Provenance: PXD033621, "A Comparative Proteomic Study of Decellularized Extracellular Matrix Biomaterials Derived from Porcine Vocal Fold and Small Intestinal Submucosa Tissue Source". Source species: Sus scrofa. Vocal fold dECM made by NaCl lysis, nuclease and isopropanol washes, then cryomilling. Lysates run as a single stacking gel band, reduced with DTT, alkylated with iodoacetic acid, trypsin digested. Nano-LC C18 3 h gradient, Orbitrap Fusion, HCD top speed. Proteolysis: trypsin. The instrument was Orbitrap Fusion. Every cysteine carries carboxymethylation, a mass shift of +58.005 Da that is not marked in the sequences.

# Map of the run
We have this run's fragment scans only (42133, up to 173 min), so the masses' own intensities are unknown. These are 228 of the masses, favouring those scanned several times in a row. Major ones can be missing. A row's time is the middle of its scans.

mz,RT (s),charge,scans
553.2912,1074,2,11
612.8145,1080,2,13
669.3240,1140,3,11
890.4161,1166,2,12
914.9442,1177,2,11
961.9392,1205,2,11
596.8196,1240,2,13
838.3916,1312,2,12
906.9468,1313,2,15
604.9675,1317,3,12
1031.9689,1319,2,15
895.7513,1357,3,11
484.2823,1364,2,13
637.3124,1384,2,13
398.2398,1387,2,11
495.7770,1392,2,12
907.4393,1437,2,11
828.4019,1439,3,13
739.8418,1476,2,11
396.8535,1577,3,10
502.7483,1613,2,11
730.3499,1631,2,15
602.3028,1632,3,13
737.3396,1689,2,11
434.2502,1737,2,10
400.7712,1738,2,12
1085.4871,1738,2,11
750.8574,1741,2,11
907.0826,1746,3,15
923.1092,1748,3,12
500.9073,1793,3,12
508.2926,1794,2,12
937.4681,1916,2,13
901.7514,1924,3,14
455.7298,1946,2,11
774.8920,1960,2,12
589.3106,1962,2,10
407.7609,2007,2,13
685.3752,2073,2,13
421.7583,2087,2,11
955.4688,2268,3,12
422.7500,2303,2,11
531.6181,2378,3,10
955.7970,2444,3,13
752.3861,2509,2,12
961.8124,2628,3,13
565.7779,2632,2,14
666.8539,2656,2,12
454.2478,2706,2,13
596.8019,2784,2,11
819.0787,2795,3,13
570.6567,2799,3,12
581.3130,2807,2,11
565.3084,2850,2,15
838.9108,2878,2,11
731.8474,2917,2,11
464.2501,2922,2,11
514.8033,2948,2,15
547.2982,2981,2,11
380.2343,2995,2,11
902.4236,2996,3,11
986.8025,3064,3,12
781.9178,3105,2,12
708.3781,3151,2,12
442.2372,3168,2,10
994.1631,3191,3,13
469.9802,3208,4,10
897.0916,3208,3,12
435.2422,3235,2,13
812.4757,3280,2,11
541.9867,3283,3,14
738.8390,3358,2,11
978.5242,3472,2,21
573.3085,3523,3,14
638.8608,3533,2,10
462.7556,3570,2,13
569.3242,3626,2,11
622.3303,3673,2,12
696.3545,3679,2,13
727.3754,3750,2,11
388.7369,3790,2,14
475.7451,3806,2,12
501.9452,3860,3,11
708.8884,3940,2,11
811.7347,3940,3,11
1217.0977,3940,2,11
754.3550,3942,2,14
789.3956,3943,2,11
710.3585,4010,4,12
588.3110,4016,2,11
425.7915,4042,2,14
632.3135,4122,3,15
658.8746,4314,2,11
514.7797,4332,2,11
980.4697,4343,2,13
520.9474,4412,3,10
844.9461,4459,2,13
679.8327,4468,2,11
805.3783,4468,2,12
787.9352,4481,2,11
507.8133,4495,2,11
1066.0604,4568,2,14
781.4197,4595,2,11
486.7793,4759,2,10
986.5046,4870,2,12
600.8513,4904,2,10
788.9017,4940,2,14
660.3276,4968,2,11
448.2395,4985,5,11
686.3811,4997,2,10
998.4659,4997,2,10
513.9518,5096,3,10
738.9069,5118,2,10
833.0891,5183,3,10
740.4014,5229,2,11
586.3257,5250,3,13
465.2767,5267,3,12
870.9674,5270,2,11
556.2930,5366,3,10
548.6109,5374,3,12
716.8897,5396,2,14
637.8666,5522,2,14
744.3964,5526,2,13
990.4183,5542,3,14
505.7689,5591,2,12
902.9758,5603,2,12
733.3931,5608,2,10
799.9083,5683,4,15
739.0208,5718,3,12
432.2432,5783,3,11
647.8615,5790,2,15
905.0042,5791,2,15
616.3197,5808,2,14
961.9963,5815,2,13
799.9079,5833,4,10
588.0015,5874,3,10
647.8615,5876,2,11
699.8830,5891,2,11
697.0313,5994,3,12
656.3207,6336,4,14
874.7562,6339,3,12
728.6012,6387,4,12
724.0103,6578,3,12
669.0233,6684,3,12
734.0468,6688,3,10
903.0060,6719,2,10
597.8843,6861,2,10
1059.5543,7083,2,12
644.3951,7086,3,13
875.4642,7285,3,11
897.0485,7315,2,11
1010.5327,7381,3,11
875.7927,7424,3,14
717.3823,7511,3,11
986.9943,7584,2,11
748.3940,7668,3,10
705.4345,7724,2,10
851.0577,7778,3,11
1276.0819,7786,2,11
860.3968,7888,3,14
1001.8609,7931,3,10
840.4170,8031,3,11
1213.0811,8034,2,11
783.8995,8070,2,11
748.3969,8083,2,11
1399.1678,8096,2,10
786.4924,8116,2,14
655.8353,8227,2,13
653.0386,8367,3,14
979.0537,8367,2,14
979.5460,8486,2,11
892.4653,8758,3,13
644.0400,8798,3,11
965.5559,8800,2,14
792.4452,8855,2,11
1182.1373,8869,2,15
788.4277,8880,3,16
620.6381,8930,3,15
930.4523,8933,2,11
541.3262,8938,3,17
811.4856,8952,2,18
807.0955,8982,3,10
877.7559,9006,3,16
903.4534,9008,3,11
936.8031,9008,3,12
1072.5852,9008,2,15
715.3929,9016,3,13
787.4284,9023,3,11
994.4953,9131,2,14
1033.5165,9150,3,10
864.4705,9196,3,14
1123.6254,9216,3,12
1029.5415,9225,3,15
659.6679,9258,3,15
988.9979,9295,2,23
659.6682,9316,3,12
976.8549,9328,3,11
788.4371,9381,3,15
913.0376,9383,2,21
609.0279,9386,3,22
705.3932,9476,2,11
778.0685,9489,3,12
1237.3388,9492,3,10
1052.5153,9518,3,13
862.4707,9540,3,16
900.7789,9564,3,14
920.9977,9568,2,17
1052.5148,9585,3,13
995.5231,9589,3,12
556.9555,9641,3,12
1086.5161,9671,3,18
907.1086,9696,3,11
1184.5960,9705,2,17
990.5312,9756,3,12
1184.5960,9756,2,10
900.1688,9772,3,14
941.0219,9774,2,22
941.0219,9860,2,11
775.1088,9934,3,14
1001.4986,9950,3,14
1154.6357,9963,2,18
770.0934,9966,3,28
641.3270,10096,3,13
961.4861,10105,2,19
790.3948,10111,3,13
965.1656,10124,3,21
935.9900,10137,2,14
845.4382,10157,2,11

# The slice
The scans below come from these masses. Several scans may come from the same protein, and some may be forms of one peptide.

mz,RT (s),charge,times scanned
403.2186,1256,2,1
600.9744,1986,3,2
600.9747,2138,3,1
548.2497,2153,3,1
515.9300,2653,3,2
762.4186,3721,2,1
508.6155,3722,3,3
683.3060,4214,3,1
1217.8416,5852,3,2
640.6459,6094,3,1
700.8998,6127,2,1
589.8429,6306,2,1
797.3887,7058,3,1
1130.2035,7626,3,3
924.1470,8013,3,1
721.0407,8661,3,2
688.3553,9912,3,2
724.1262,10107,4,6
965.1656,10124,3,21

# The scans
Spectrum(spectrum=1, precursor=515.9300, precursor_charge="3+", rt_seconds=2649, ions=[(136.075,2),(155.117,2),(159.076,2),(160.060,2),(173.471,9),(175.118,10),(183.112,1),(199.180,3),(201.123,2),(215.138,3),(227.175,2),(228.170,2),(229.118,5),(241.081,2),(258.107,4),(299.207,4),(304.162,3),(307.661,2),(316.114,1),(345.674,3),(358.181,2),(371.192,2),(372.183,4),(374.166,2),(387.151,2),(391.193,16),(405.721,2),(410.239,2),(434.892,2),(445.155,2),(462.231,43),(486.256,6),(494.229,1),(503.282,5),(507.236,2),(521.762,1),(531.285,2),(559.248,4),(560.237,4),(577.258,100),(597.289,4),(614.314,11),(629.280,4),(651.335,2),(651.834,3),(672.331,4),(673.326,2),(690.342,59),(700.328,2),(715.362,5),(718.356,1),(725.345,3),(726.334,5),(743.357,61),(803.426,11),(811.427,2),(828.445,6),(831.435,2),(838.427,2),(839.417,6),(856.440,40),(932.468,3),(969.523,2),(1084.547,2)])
Leading candidate: EELNKELVQ[+0.9840]ASER (95%)
From: Serine/threonine-protein kinase MRCK alpha (CDC42BPA, A0A8D0Y385)
Assigned peaks:
159.076,internal AS
175.118,y1
201.123,internal VQ[+0.9840]-CO
229.118,internal VQ[+0.9840]
241.081,b2-H2O
304.162,y2
307.661,b5++
345.674,y6++
374.166,y3-NH3
391.193,y3
462.231,y4
597.289,b5-NH3
614.314,b5
672.331,y6-H2O
690.342,y6
715.362,a6
725.345,b6-H2O
726.334,b6-NH3
743.357,b6
803.426,y7
828.445,a7
838.427,b7-H2O
839.417,b7-NH3
856.440,b7
932.468,y8
1084.547,b9

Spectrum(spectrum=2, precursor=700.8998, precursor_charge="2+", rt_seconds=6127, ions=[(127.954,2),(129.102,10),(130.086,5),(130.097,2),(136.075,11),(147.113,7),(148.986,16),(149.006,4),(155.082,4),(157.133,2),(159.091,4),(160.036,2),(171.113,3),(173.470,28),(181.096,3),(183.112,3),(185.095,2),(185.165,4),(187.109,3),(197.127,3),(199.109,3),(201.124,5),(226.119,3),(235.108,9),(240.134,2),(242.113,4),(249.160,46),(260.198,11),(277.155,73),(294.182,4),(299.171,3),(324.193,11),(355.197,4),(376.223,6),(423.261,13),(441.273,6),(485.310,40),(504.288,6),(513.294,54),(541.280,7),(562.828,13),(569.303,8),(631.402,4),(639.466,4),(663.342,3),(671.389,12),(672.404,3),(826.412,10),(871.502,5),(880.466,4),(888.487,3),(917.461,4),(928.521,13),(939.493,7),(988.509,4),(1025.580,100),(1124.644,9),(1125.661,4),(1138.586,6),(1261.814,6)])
Leading candidate: LYVPGSLWPQIK (99%)
From: Multifunctional fusion protein (A0A8D0W9Q0)
Assigned peaks:
129.102,y1-H2O
130.086,y1-NH3
136.075,imm Y
147.113,y1
155.082,internal PG
159.091,imm W
183.112,internal SL-H2O
197.127,internal VP
201.124,internal SL
226.119,internal PQ
242.113,internal PGS
249.160,a2
260.198,y2
277.155,b2
355.197,internal PGSL
376.223,b3
485.310,y4
504.288,y9-H2O++
513.294,y9++
541.280,internal PGSLW
562.828,y10++
671.389,y5
871.502,y7
928.521,y8
1025.580,y9
1124.644,y10

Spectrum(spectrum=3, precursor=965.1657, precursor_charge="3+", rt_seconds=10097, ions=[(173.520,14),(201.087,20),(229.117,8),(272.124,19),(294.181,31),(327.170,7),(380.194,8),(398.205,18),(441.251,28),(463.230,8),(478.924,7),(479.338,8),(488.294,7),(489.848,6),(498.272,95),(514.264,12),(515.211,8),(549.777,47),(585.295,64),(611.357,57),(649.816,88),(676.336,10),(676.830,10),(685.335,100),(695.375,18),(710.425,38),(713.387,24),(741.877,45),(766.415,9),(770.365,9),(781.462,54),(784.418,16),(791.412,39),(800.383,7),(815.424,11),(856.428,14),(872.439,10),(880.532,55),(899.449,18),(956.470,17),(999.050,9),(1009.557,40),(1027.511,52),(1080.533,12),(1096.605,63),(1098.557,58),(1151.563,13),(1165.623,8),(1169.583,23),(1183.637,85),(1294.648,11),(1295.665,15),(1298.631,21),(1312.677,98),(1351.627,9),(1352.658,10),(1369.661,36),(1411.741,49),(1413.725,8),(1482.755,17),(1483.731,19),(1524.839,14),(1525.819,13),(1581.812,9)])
Leading candidate: TGPAATTLADGAAAEALVESSEVAVIGFFK (99%)
From: Protein disulfide-isomerase (A0A8D0VI39)
Assigned peaks:
201.087,internal AE
229.117,internal VE
272.124,internal AAE
294.181,y2
327.170,b4
380.194,b5-H2O
398.205,b5
441.251,y3
498.272,y4
611.357,y5
695.375,b8-H2O
710.425,y6
713.387,b8
766.415,b9-H2O
781.462,y7
784.418,b9
880.532,y8
899.449,b10
956.470,b11
1027.511,b12
1080.533,b13-H2O
1096.605,y10
1098.557,b13
1151.563,b14-H2O
1165.623,y11-H2O
1169.583,b14
1183.637,y11
1295.665,y12-NH3
1298.631,b15
1312.677,y12
1369.661,b16
1411.741,y13
1482.755,b17
1524.839,y14
1581.812,b18

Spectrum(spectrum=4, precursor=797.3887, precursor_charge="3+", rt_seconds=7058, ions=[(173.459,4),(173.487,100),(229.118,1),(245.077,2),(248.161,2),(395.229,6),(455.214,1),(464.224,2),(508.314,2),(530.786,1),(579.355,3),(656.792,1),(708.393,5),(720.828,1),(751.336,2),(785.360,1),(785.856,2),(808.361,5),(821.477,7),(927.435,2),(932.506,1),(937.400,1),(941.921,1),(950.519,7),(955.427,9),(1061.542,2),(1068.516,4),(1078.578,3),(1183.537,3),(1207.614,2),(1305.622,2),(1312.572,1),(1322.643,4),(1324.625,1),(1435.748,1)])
Leading candidate: LHDVNGDGFLDEQELEALFTK (99%)
From: EF-hand domain-containing protein (NUCB2, F1S9A4)
Assigned peaks:
229.118,internal LD
245.077,internal DE
248.161,y2
395.229,y3
508.314,y4
530.786,y9-H2O++
579.355,y5
656.792,b12++
708.393,y6
720.828,b13++
751.336,b7
785.360,b14++
808.361,b8
821.477,y7
927.435,a9
932.506,y8-H2O
937.400,b9-H2O
941.921,b17++
950.519,y8
955.427,b9
1061.542,y9-NH3
1068.516,b10
1078.578,y9
1183.537,b11
1207.614,y10
1305.622,y11-NH3
1312.572,b12
1322.643,y11
1435.748,y12

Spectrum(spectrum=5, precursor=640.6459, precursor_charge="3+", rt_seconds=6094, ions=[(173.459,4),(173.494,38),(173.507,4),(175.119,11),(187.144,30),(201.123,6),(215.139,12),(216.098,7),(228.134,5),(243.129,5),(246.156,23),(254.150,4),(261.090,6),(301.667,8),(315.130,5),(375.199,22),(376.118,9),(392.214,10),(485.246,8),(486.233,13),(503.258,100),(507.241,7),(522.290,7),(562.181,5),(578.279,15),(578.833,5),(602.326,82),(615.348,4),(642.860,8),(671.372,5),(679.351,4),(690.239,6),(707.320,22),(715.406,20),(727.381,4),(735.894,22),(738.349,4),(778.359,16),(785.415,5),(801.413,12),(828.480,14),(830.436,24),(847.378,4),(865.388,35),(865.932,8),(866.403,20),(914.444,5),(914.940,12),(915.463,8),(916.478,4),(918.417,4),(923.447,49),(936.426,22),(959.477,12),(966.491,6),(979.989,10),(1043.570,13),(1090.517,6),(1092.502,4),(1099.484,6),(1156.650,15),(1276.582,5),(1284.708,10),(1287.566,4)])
Leading candidate: TLASLFSTYASAEADSGTK (99%)
From: Myosin-8 (MYH8, A0A8D1Q7A9)
Assigned peaks:
187.144,a2
215.139,b2
392.214,y4
507.241,y5
578.279,y6
615.348,b6-H2O
707.320,y7
778.359,y8
847.378,y9-H2O
865.388,y9
918.417,y10-H2O
936.426,y10
966.491,b9-H2O
1099.484,y11
1287.566,y13
Probable second peptide in the scan: KKLETDISQIQGEMEDIVQEAR, 4+, precursor 640.83. Ions: y1 175.119, y2 246.156, y3 375.199, y4 503.258, y5 602.326, y6 715.406, b7 828.480, y7 830.436, y8 959.477, b9 1043.570, y9 1090.517, b10 1156.650, y11 1276.582, b11 1284.708

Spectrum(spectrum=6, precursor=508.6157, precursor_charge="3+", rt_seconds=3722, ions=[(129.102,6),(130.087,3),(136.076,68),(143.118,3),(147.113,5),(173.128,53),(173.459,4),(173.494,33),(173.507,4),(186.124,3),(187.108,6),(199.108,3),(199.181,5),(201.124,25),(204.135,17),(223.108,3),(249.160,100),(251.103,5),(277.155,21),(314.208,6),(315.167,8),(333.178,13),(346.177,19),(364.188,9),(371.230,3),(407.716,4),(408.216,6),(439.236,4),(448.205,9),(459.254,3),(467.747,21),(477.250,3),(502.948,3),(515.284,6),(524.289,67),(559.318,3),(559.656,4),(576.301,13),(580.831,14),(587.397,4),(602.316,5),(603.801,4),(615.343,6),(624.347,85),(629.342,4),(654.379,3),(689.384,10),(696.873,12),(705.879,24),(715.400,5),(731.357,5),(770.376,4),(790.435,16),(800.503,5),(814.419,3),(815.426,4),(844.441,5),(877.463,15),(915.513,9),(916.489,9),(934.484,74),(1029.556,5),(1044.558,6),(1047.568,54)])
Leading candidate: LYSILGSTLKDEGK (99%)
From: WD repeat-containing protein 1 (WDR1, A0A4X1SGI0)
Assigned peaks:
129.102,y1-H2O
130.087,y1-NH3
136.076,imm Y
147.113,y1
173.128,internal SI-CO
186.124,y2-H2O
187.108,y2-NH3
201.124,internal SI
204.135,y2
223.108,internal YS-CO
249.160,a2
251.103,internal YS
277.155,b2
314.208,internal SIL
315.167,y3-H2O
333.178,y3
346.177,b3-H2O
364.188,b3
371.230,internal SILG
439.236,y8++
448.205,y4
467.747,y9++
515.284,y10-H2O++
524.289,y10++
576.301,y5
580.831,y11++
615.343,y12-H2O++
624.347,y12++
689.384,y6
696.873,y13-H2O++
705.879,y13++
790.435,y7
877.463,y8
934.484,y9
1029.556,y10-H2O
1047.568,y10

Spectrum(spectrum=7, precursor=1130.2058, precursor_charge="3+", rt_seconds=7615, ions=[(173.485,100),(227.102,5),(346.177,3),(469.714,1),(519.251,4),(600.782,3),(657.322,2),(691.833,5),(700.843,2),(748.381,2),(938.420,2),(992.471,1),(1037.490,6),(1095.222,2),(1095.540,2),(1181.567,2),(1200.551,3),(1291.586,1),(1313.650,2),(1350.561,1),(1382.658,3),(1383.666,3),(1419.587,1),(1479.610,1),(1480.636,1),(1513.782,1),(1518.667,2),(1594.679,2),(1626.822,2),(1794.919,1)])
Leading candidate: HLDTEVNEVYISLLPAPPDPEEEEEAAGVEP (90%)
From: Heat shock protein beta-2 (A0A480KM31)
Assigned peaks:
227.102,y2-H2O
469.714,b8++
519.251,b9++
600.782,b10++
657.322,b11++
691.833,b12-H2O++
700.843,b12++
748.381,b13-H2O++
938.420,b8
1037.490,b9
1200.551,b10
1313.650,b11
1382.658,b12-H2O
1383.666,b12-H2O M+1
1479.610,y14-H2O
1594.679,y15
1626.822,b14
1794.919,b16

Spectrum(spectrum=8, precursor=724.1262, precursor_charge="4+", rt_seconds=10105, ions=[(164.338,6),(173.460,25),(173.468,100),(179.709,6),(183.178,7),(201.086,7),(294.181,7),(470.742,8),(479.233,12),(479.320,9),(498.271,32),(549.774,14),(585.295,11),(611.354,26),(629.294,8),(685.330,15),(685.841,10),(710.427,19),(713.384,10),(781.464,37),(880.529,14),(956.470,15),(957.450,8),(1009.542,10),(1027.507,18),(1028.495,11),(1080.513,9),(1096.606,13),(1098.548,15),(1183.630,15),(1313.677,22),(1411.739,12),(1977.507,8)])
The same neutral mass as scan 3, at another charge and at about the same time. Shared peaks include scan 3's y4, y5, y6, y7, y8, y10, y11 and y13.
Leading candidate: TGPAATTLADGAAAEALVESSEVAVIGFFK (90%)
From: Protein disulfide-isomerase (A0A8D0VI39)
Assigned peaks:
201.086,internal AE
294.181,y2
498.271,y4
611.354,y5
710.427,y6
713.384,b8
781.464,y7
880.529,y8
956.470,b11
1027.507,b12
1096.606,y10
1098.548,b13
1183.630,y11
1411.739,y13

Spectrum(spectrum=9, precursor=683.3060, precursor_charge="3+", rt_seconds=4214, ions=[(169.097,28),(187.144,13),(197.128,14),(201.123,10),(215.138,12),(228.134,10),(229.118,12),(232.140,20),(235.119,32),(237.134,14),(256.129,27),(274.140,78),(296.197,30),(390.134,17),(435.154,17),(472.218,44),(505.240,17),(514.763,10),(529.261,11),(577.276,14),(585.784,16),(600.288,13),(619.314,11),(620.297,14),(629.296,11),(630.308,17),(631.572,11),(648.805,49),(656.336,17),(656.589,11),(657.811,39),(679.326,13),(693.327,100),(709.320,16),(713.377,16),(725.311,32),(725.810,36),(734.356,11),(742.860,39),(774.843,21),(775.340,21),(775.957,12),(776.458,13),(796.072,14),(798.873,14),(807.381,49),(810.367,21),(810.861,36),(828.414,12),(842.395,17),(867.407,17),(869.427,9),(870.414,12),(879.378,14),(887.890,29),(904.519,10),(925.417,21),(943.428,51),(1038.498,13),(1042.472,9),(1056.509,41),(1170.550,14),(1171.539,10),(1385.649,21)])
Leading candidate: HPHDIIDDINSGAVECPAS (99%)
From: Large ribosomal subunit protein uL11 (A0A8D0YC68)
Assigned peaks:
169.097,internal PA
201.123,internal DI-CO
228.134,internal IN
229.118,internal DI
235.119,b2
256.129,y3-H2O
274.140,y3
390.134,internal VEC
435.154,y4
472.218,b8++
585.784,b10++
600.288,b5
620.297,b11-H2O++
629.296,b11++
648.805,b12-H2O++
657.811,b12++
693.327,b13++
713.377,b6
734.356,b14-NH3++
742.860,b14++
798.873,b15-NH3++
807.381,b15++
879.378,b16-NH3++
887.890,b16++
925.417,b8-H2O
943.428,b8
1038.498,b9-H2O
1056.509,b9
1170.550,b10
1385.649,b13

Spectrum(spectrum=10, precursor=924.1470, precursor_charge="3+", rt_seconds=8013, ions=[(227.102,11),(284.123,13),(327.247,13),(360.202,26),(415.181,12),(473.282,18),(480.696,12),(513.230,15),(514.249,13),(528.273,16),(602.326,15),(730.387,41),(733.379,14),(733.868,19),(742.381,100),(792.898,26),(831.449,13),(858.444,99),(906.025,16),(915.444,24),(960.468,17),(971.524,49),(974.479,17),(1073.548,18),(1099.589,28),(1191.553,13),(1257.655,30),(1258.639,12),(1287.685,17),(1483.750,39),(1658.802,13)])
Leading candidate: VADDLLFEGLLTPEGTQIQQELNAR (99%)
From: Spectrin alpha chain, erythrocytic 1 (SPTA1, A0A8D1I5R7)
Assigned peaks:
227.102,internal PE
284.123,internal PEG
360.202,y3
415.181,internal ADDL
473.282,y4
513.230,internal PEGTQ
514.249,b5
602.326,y5
730.387,y6
733.379,y13-H2O++
733.868,y13-NH3++
742.381,y13++
792.898,y14++
858.444,y7
960.468,b9
971.524,y8
1073.548,b10
1099.589,y9
1257.655,y11
1287.685,b12
1483.750,y13

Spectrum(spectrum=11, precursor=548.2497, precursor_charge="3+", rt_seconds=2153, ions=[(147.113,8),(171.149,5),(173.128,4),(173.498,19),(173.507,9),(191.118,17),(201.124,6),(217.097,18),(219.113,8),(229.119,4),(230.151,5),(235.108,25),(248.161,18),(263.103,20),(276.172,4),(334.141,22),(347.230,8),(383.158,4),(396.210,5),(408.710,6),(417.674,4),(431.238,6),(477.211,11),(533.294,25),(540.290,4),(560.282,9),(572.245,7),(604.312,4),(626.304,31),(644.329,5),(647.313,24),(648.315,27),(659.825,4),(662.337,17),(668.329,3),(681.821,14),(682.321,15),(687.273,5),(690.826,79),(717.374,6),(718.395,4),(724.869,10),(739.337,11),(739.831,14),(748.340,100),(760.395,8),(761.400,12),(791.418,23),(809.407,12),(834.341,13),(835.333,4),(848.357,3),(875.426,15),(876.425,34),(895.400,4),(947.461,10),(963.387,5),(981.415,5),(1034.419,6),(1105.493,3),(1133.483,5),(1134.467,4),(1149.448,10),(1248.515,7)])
Leading candidate: FDEGRNDFEGEVTK (99%)
From: Protein disulfide-isomerase (A0A8D0VI39)
Assigned peaks:
147.113,y1
173.128,internal VT-CO
201.124,internal VT
229.119,internal EV
230.151,y2-H2O
235.108,a2
248.161,y2
263.103,b2
347.230,y3
417.674,b7++
533.294,y5
626.304,y11++
644.329,y6-H2O
662.337,y6
681.821,y12-H2O++
682.321,y12-H2O++ M+1
690.826,y12++
739.337,y13-H2O++
739.831,y13-NH3++
748.340,y13++
809.407,y7
834.341,b7
981.415,b8
Probable second peptide in the scan: FADLSEAANR, 2+, precursor 547.27. Ions: b2 219.113, b3 334.141, y4 431.238, y5 560.282, y6 647.313, y7 760.395, y8 875.426

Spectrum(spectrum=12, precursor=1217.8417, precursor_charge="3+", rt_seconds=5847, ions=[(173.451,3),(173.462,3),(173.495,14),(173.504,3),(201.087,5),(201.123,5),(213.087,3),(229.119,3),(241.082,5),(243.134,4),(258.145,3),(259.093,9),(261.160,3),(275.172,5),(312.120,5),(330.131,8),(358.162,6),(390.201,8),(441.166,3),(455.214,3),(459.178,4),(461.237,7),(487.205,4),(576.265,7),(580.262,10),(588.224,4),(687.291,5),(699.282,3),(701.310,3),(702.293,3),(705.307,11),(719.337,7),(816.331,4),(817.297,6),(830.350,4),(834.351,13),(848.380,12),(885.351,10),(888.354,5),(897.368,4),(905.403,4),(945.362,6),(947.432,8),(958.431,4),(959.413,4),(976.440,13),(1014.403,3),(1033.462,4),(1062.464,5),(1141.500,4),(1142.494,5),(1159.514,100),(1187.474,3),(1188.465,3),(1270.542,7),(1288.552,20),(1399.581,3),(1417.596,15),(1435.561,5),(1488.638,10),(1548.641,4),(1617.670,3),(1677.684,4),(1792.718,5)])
Leading candidate: FLESGGQEGAGGDDDLEDLEEAEEPDLEEDADQK (99%)
From: Protein disulfide-isomerase (A0A8D0VI39)
Assigned peaks:
201.087,internal EA
201.123,internal DL-CO
213.087,internal PD
229.119,internal DL
241.082,internal EE-H2O
243.134,internal LE
258.145,y2-NH3
259.093,internal EE
261.160,b2
275.172,y2
312.120,internal EEA-H2O
330.131,internal EEA
358.162,internal DLE
390.201,b3
455.214,internal EPDL
461.237,y4
487.205,internal EDLE
576.265,y5
580.262,y10++
687.291,y6-H2O
699.282,internal PDLEED
705.307,y6
719.337,b7
816.331,y7-H2O
834.351,y7
848.380,b8
905.403,b9
947.432,y8
958.431,b10-H2O
959.413,b10-NH3
976.440,b10
1033.462,b11
1062.464,y9
1141.500,y10-H2O
1142.494,y10-NH3
1159.514,y10
1270.542,y11-H2O
1288.552,y11
1399.581,y12-H2O
1417.596,y12
1435.561,b15
1488.638,y13
1548.641,b16
1617.670,y14
1677.684,b17
1792.718,b18

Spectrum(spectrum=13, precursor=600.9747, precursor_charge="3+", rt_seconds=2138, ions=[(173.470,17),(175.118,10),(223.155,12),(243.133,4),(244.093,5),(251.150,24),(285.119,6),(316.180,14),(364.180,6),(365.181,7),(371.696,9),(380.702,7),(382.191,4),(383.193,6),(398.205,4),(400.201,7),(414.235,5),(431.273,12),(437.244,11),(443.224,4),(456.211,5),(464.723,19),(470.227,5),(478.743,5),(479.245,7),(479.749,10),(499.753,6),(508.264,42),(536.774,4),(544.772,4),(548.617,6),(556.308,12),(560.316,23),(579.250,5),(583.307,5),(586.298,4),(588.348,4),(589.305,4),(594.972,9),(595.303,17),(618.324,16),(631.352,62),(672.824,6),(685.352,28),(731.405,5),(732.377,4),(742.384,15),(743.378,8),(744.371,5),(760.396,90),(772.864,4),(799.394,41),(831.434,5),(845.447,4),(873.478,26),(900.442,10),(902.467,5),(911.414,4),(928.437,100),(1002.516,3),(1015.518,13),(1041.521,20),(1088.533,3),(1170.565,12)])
Leading candidate: EERIAEAEIENLTGAR (90%)
From: ubiquitinyl hydrolase 1 (OTUD6B, A0A8D1XEF5)
Assigned peaks:
175.118,y1
243.133,internal EI
244.093,internal EN
316.180,y6++
371.696,y7-H2O++
380.702,y7++
400.201,b7++
437.244,y8++
456.211,b8-NH3++
464.723,b8++
594.972,precursor-H2O+++
595.303,precursor-NH3+++
631.352,y6
685.352,y13-NH3++
742.384,y7-H2O
760.396,y7
799.394,b7
873.478,y8
900.442,a8
911.414,b8-NH3
928.437,b8
1002.516,y9
1041.521,b9
1170.565,b10

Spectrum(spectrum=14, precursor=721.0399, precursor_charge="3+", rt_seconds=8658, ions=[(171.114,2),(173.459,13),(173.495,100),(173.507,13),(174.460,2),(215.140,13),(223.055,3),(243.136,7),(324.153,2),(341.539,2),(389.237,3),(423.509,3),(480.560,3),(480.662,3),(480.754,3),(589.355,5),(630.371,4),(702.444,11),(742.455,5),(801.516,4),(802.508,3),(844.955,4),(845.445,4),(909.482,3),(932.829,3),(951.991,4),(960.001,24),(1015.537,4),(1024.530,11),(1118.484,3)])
Leading candidate: IETELRDICNDVLSLLEK (90%)
From: Tyrosine 3-monooxygenase/tryptophan 5-monooxygenase activation protein zeta (YWHAZ, A0A8D0K004)
Assigned peaks:
215.140,a2
243.136,b2
389.237,y3
589.355,y5
702.444,y6
801.516,y7
844.955,y14++
909.482,y15++
960.001,y16++
1024.530,y17++

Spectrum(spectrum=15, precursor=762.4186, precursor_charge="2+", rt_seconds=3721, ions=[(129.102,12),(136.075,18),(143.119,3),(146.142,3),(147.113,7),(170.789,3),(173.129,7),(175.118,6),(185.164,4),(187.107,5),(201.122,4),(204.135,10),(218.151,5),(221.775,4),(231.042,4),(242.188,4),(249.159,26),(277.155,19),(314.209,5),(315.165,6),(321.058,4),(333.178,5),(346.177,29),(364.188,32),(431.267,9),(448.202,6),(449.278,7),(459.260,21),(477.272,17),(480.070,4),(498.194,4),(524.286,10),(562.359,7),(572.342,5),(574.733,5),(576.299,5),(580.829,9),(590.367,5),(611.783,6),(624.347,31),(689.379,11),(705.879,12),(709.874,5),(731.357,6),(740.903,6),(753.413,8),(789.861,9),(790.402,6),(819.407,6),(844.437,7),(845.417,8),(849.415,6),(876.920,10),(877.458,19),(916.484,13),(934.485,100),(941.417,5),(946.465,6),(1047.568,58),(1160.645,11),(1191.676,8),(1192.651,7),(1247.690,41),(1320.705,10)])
Same neutral mass as scan 6, at another charge and at about the same time. The peaks in common include that scan's y6, y8, y9, y10, y10++, y11++, y12++ and y13++.
Leading candidate: LYSILGSTLKDEGK (99%)
From: WD repeat-containing protein 1 (WDR1, A0A4X1SGI0)
Assigned peaks:
129.102,y1-H2O
136.075,imm Y
147.113,y1
173.129,internal SI-CO
187.107,y2-NH3
201.122,internal SI
204.135,y2
242.188,internal LK
249.159,a2
277.155,b2
314.209,internal SIL
315.165,y3-H2O
333.178,y3
346.177,b3-H2O
364.188,b3
448.202,y4
449.278,a4
459.260,b4-H2O
477.272,b4
524.286,y10++
572.342,b5-H2O
576.299,y5
580.829,y11++
624.347,y12++
689.379,y6
705.879,y13++
753.413,precursor-H2O++
877.458,y8
916.484,y9-H2O
934.485,y9
1047.568,y10
1160.645,y11
1191.676,b11
1247.690,y12
1320.705,b12

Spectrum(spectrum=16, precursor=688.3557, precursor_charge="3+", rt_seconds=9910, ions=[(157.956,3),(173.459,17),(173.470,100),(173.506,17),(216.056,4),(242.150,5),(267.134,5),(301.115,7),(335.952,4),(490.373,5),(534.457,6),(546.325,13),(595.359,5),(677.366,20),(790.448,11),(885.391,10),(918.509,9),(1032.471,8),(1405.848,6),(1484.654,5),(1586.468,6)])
Leading candidate: N[+0.9840]GQVELNEFLQLMSAIQK (85%)
From: Glycerol-3-phosphate dehydrogenase (GPD2, A0A286ZKW5)
Assigned peaks:
301.115,b3
546.325,y5
677.366,y6
790.448,y7
885.391,b8
918.509,y8
1032.471,b9

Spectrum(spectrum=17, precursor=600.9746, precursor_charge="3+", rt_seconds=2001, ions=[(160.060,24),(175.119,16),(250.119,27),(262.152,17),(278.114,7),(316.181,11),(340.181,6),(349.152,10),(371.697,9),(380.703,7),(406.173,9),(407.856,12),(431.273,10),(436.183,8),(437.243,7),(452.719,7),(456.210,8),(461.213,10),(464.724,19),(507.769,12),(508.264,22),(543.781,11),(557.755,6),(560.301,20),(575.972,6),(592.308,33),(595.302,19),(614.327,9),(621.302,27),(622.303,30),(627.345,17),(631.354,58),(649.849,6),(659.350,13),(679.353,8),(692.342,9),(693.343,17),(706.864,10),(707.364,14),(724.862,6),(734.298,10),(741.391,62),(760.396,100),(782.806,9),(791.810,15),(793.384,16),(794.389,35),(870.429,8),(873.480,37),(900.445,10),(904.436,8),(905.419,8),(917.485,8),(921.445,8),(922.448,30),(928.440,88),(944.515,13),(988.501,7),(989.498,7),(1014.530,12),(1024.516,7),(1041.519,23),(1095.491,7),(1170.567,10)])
The same precursor as scan 13, but 2 min earlier. The peaks in common include that scan's b10, y1, y6, y6++, y7, y7++, y8 and y8++.
Leading candidate: EERIAEAEIENLTGAR (90%)
From: ubiquitinyl hydrolase 1 (OTUD6B, A0A8D1XEF5)
Assigned peaks:
175.119,y1
316.181,y6++
371.697,y7-H2O++
380.703,y7++
437.243,y8++
456.210,b8-NH3++
464.724,b8++
595.302,precursor-NH3+++
614.327,y6-NH3
631.354,y6
760.396,y7
873.480,y8
900.445,a8
928.440,b8
1041.519,b9
1170.567,b10
Probable second peptide in the scan: NYQTAPFDSR, 2+, precursor 599.78. Ions: y2 262.152, b2 278.114, b3 406.173, y5 621.302, y6 692.342, y7 793.384, y8 921.445

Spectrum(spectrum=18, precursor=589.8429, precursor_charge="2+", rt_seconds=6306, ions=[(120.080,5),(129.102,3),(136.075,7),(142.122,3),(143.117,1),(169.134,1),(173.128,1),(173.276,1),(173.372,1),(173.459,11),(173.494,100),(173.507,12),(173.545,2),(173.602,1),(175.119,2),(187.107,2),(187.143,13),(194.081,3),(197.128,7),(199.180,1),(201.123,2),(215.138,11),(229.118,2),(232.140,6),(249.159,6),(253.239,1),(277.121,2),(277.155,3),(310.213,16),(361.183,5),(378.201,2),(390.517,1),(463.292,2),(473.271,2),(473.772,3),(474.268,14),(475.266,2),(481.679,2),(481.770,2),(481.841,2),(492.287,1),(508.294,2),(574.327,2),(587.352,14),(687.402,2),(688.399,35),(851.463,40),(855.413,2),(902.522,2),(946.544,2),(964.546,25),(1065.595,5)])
Leading candidate: LTLYTLLEGR (99%)
From: Collagen alpha-1(VII) chain (COL7A1, A0A8D1EJ20)
Assigned peaks:
136.075,imm Y
175.119,y1
187.143,a2
197.128,b2-H2O
215.138,b2
232.140,y2
249.159,internal LY-CO
277.155,internal LY
310.213,b3-H2O
361.183,y3
378.201,internal TLY
473.271,b4-H2O
473.772,y8-H2O++
474.268,y4
574.327,b5-H2O
587.352,y5
687.402,b6-H2O
688.399,y6
851.463,y7
946.544,y8-H2O
964.546,y8
1065.595,y9

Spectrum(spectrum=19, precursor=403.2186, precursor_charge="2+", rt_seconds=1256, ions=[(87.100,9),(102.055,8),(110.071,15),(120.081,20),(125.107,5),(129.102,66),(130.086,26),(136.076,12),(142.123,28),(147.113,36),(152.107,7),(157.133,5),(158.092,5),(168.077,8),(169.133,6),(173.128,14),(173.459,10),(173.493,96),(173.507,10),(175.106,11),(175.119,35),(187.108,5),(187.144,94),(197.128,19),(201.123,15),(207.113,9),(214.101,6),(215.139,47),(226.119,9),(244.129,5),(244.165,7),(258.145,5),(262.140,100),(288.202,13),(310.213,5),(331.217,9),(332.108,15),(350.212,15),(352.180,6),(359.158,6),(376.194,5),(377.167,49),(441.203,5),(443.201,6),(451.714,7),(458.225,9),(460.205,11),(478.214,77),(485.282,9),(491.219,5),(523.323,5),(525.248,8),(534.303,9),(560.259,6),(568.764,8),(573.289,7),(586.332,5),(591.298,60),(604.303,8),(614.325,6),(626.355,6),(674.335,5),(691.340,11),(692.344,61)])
Leading candidate: LTSELDK (60%)
From: Serine/threonine-protein kinase MRCK alpha (CDC42BPA, A0A8D0Y385), if the peptide is right
Assigned peaks:
102.055,imm E
129.102,y1-H2O
130.086,y1-NH3
147.113,y1
187.144,a2
197.128,b2-H2O
215.139,b2
244.129,y2-H2O
262.140,y2
573.289,y5-H2O
591.298,y5
674.335,y6-H2O
692.344,y6

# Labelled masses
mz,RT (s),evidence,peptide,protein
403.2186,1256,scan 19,LTSELDK (uncertain),"CDC42BPA, if the peptide is right"
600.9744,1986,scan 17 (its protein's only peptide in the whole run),EERIAEAEIENLTGAR,OTUD6B (rests on one peptide)
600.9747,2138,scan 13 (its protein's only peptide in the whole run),EERIAEAEIENLTGAR,OTUD6B (rests on one peptide)
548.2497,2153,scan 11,FDEGRNDFEGEVTK,Protein disulfide-isomerase (A0A8D0VI39)
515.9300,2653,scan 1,EELNKELVQ[+0.9840]ASER,CDC42BPA
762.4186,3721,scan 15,LYSILGSTLKDEGK,WDR1
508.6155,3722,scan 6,LYSILGSTLKDEGK,WDR1
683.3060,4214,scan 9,HPHDIIDDINSGAVECPAS,Large ribosomal subunit protein uL11 (A0A8D0YC68)
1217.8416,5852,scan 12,FLESGGQEGAGGDDDLEDLEEAEEPDLEEDADQK,Protein disulfide-isomerase (A0A8D0VI39)
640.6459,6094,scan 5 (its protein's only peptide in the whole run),TLASLFSTYASAEADSGTK,MYH8 (rests on one peptide)
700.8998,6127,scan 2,LYVPGSLWPQIK,Multifunctional fusion protein (A0A8D0W9Q0)
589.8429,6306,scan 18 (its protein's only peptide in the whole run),LTLYTLLEGR,COL7A1 (rests on one peptide)
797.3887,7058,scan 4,LHDVNGDGFLDEQELEALFTK,NUCB2
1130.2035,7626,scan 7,HLDTEVNEVYISLLPAPPDPEEEEEAAGVEP,Heat shock protein beta-2 (A0A480KM31)
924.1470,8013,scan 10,VADDLLFEGLLTPEGTQIQQELNAR,SPTA1
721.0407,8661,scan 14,IETELRDICNDVLSLLEK,YWHAZ
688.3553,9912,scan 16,N[+0.9840]GQVELNEFLQLMSAIQK,GPD2
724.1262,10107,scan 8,TGPAATTLADGAAAEALVESSEVAVIGFFK,Protein disulfide-isomerase (A0A8D0VI39)
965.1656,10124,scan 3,TGPAATTLADGAAAEALVESSEVAVIGFFK,Protein disulfide-isomerase (A0A8D0VI39)

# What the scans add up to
- Scans 3, 8, 11 and 12: 3 peptides of Protein disulfide-isomerase (A0A8D0VI39). These scans cover residues 133-162, 206-219 and 466-499 of its 505 residues.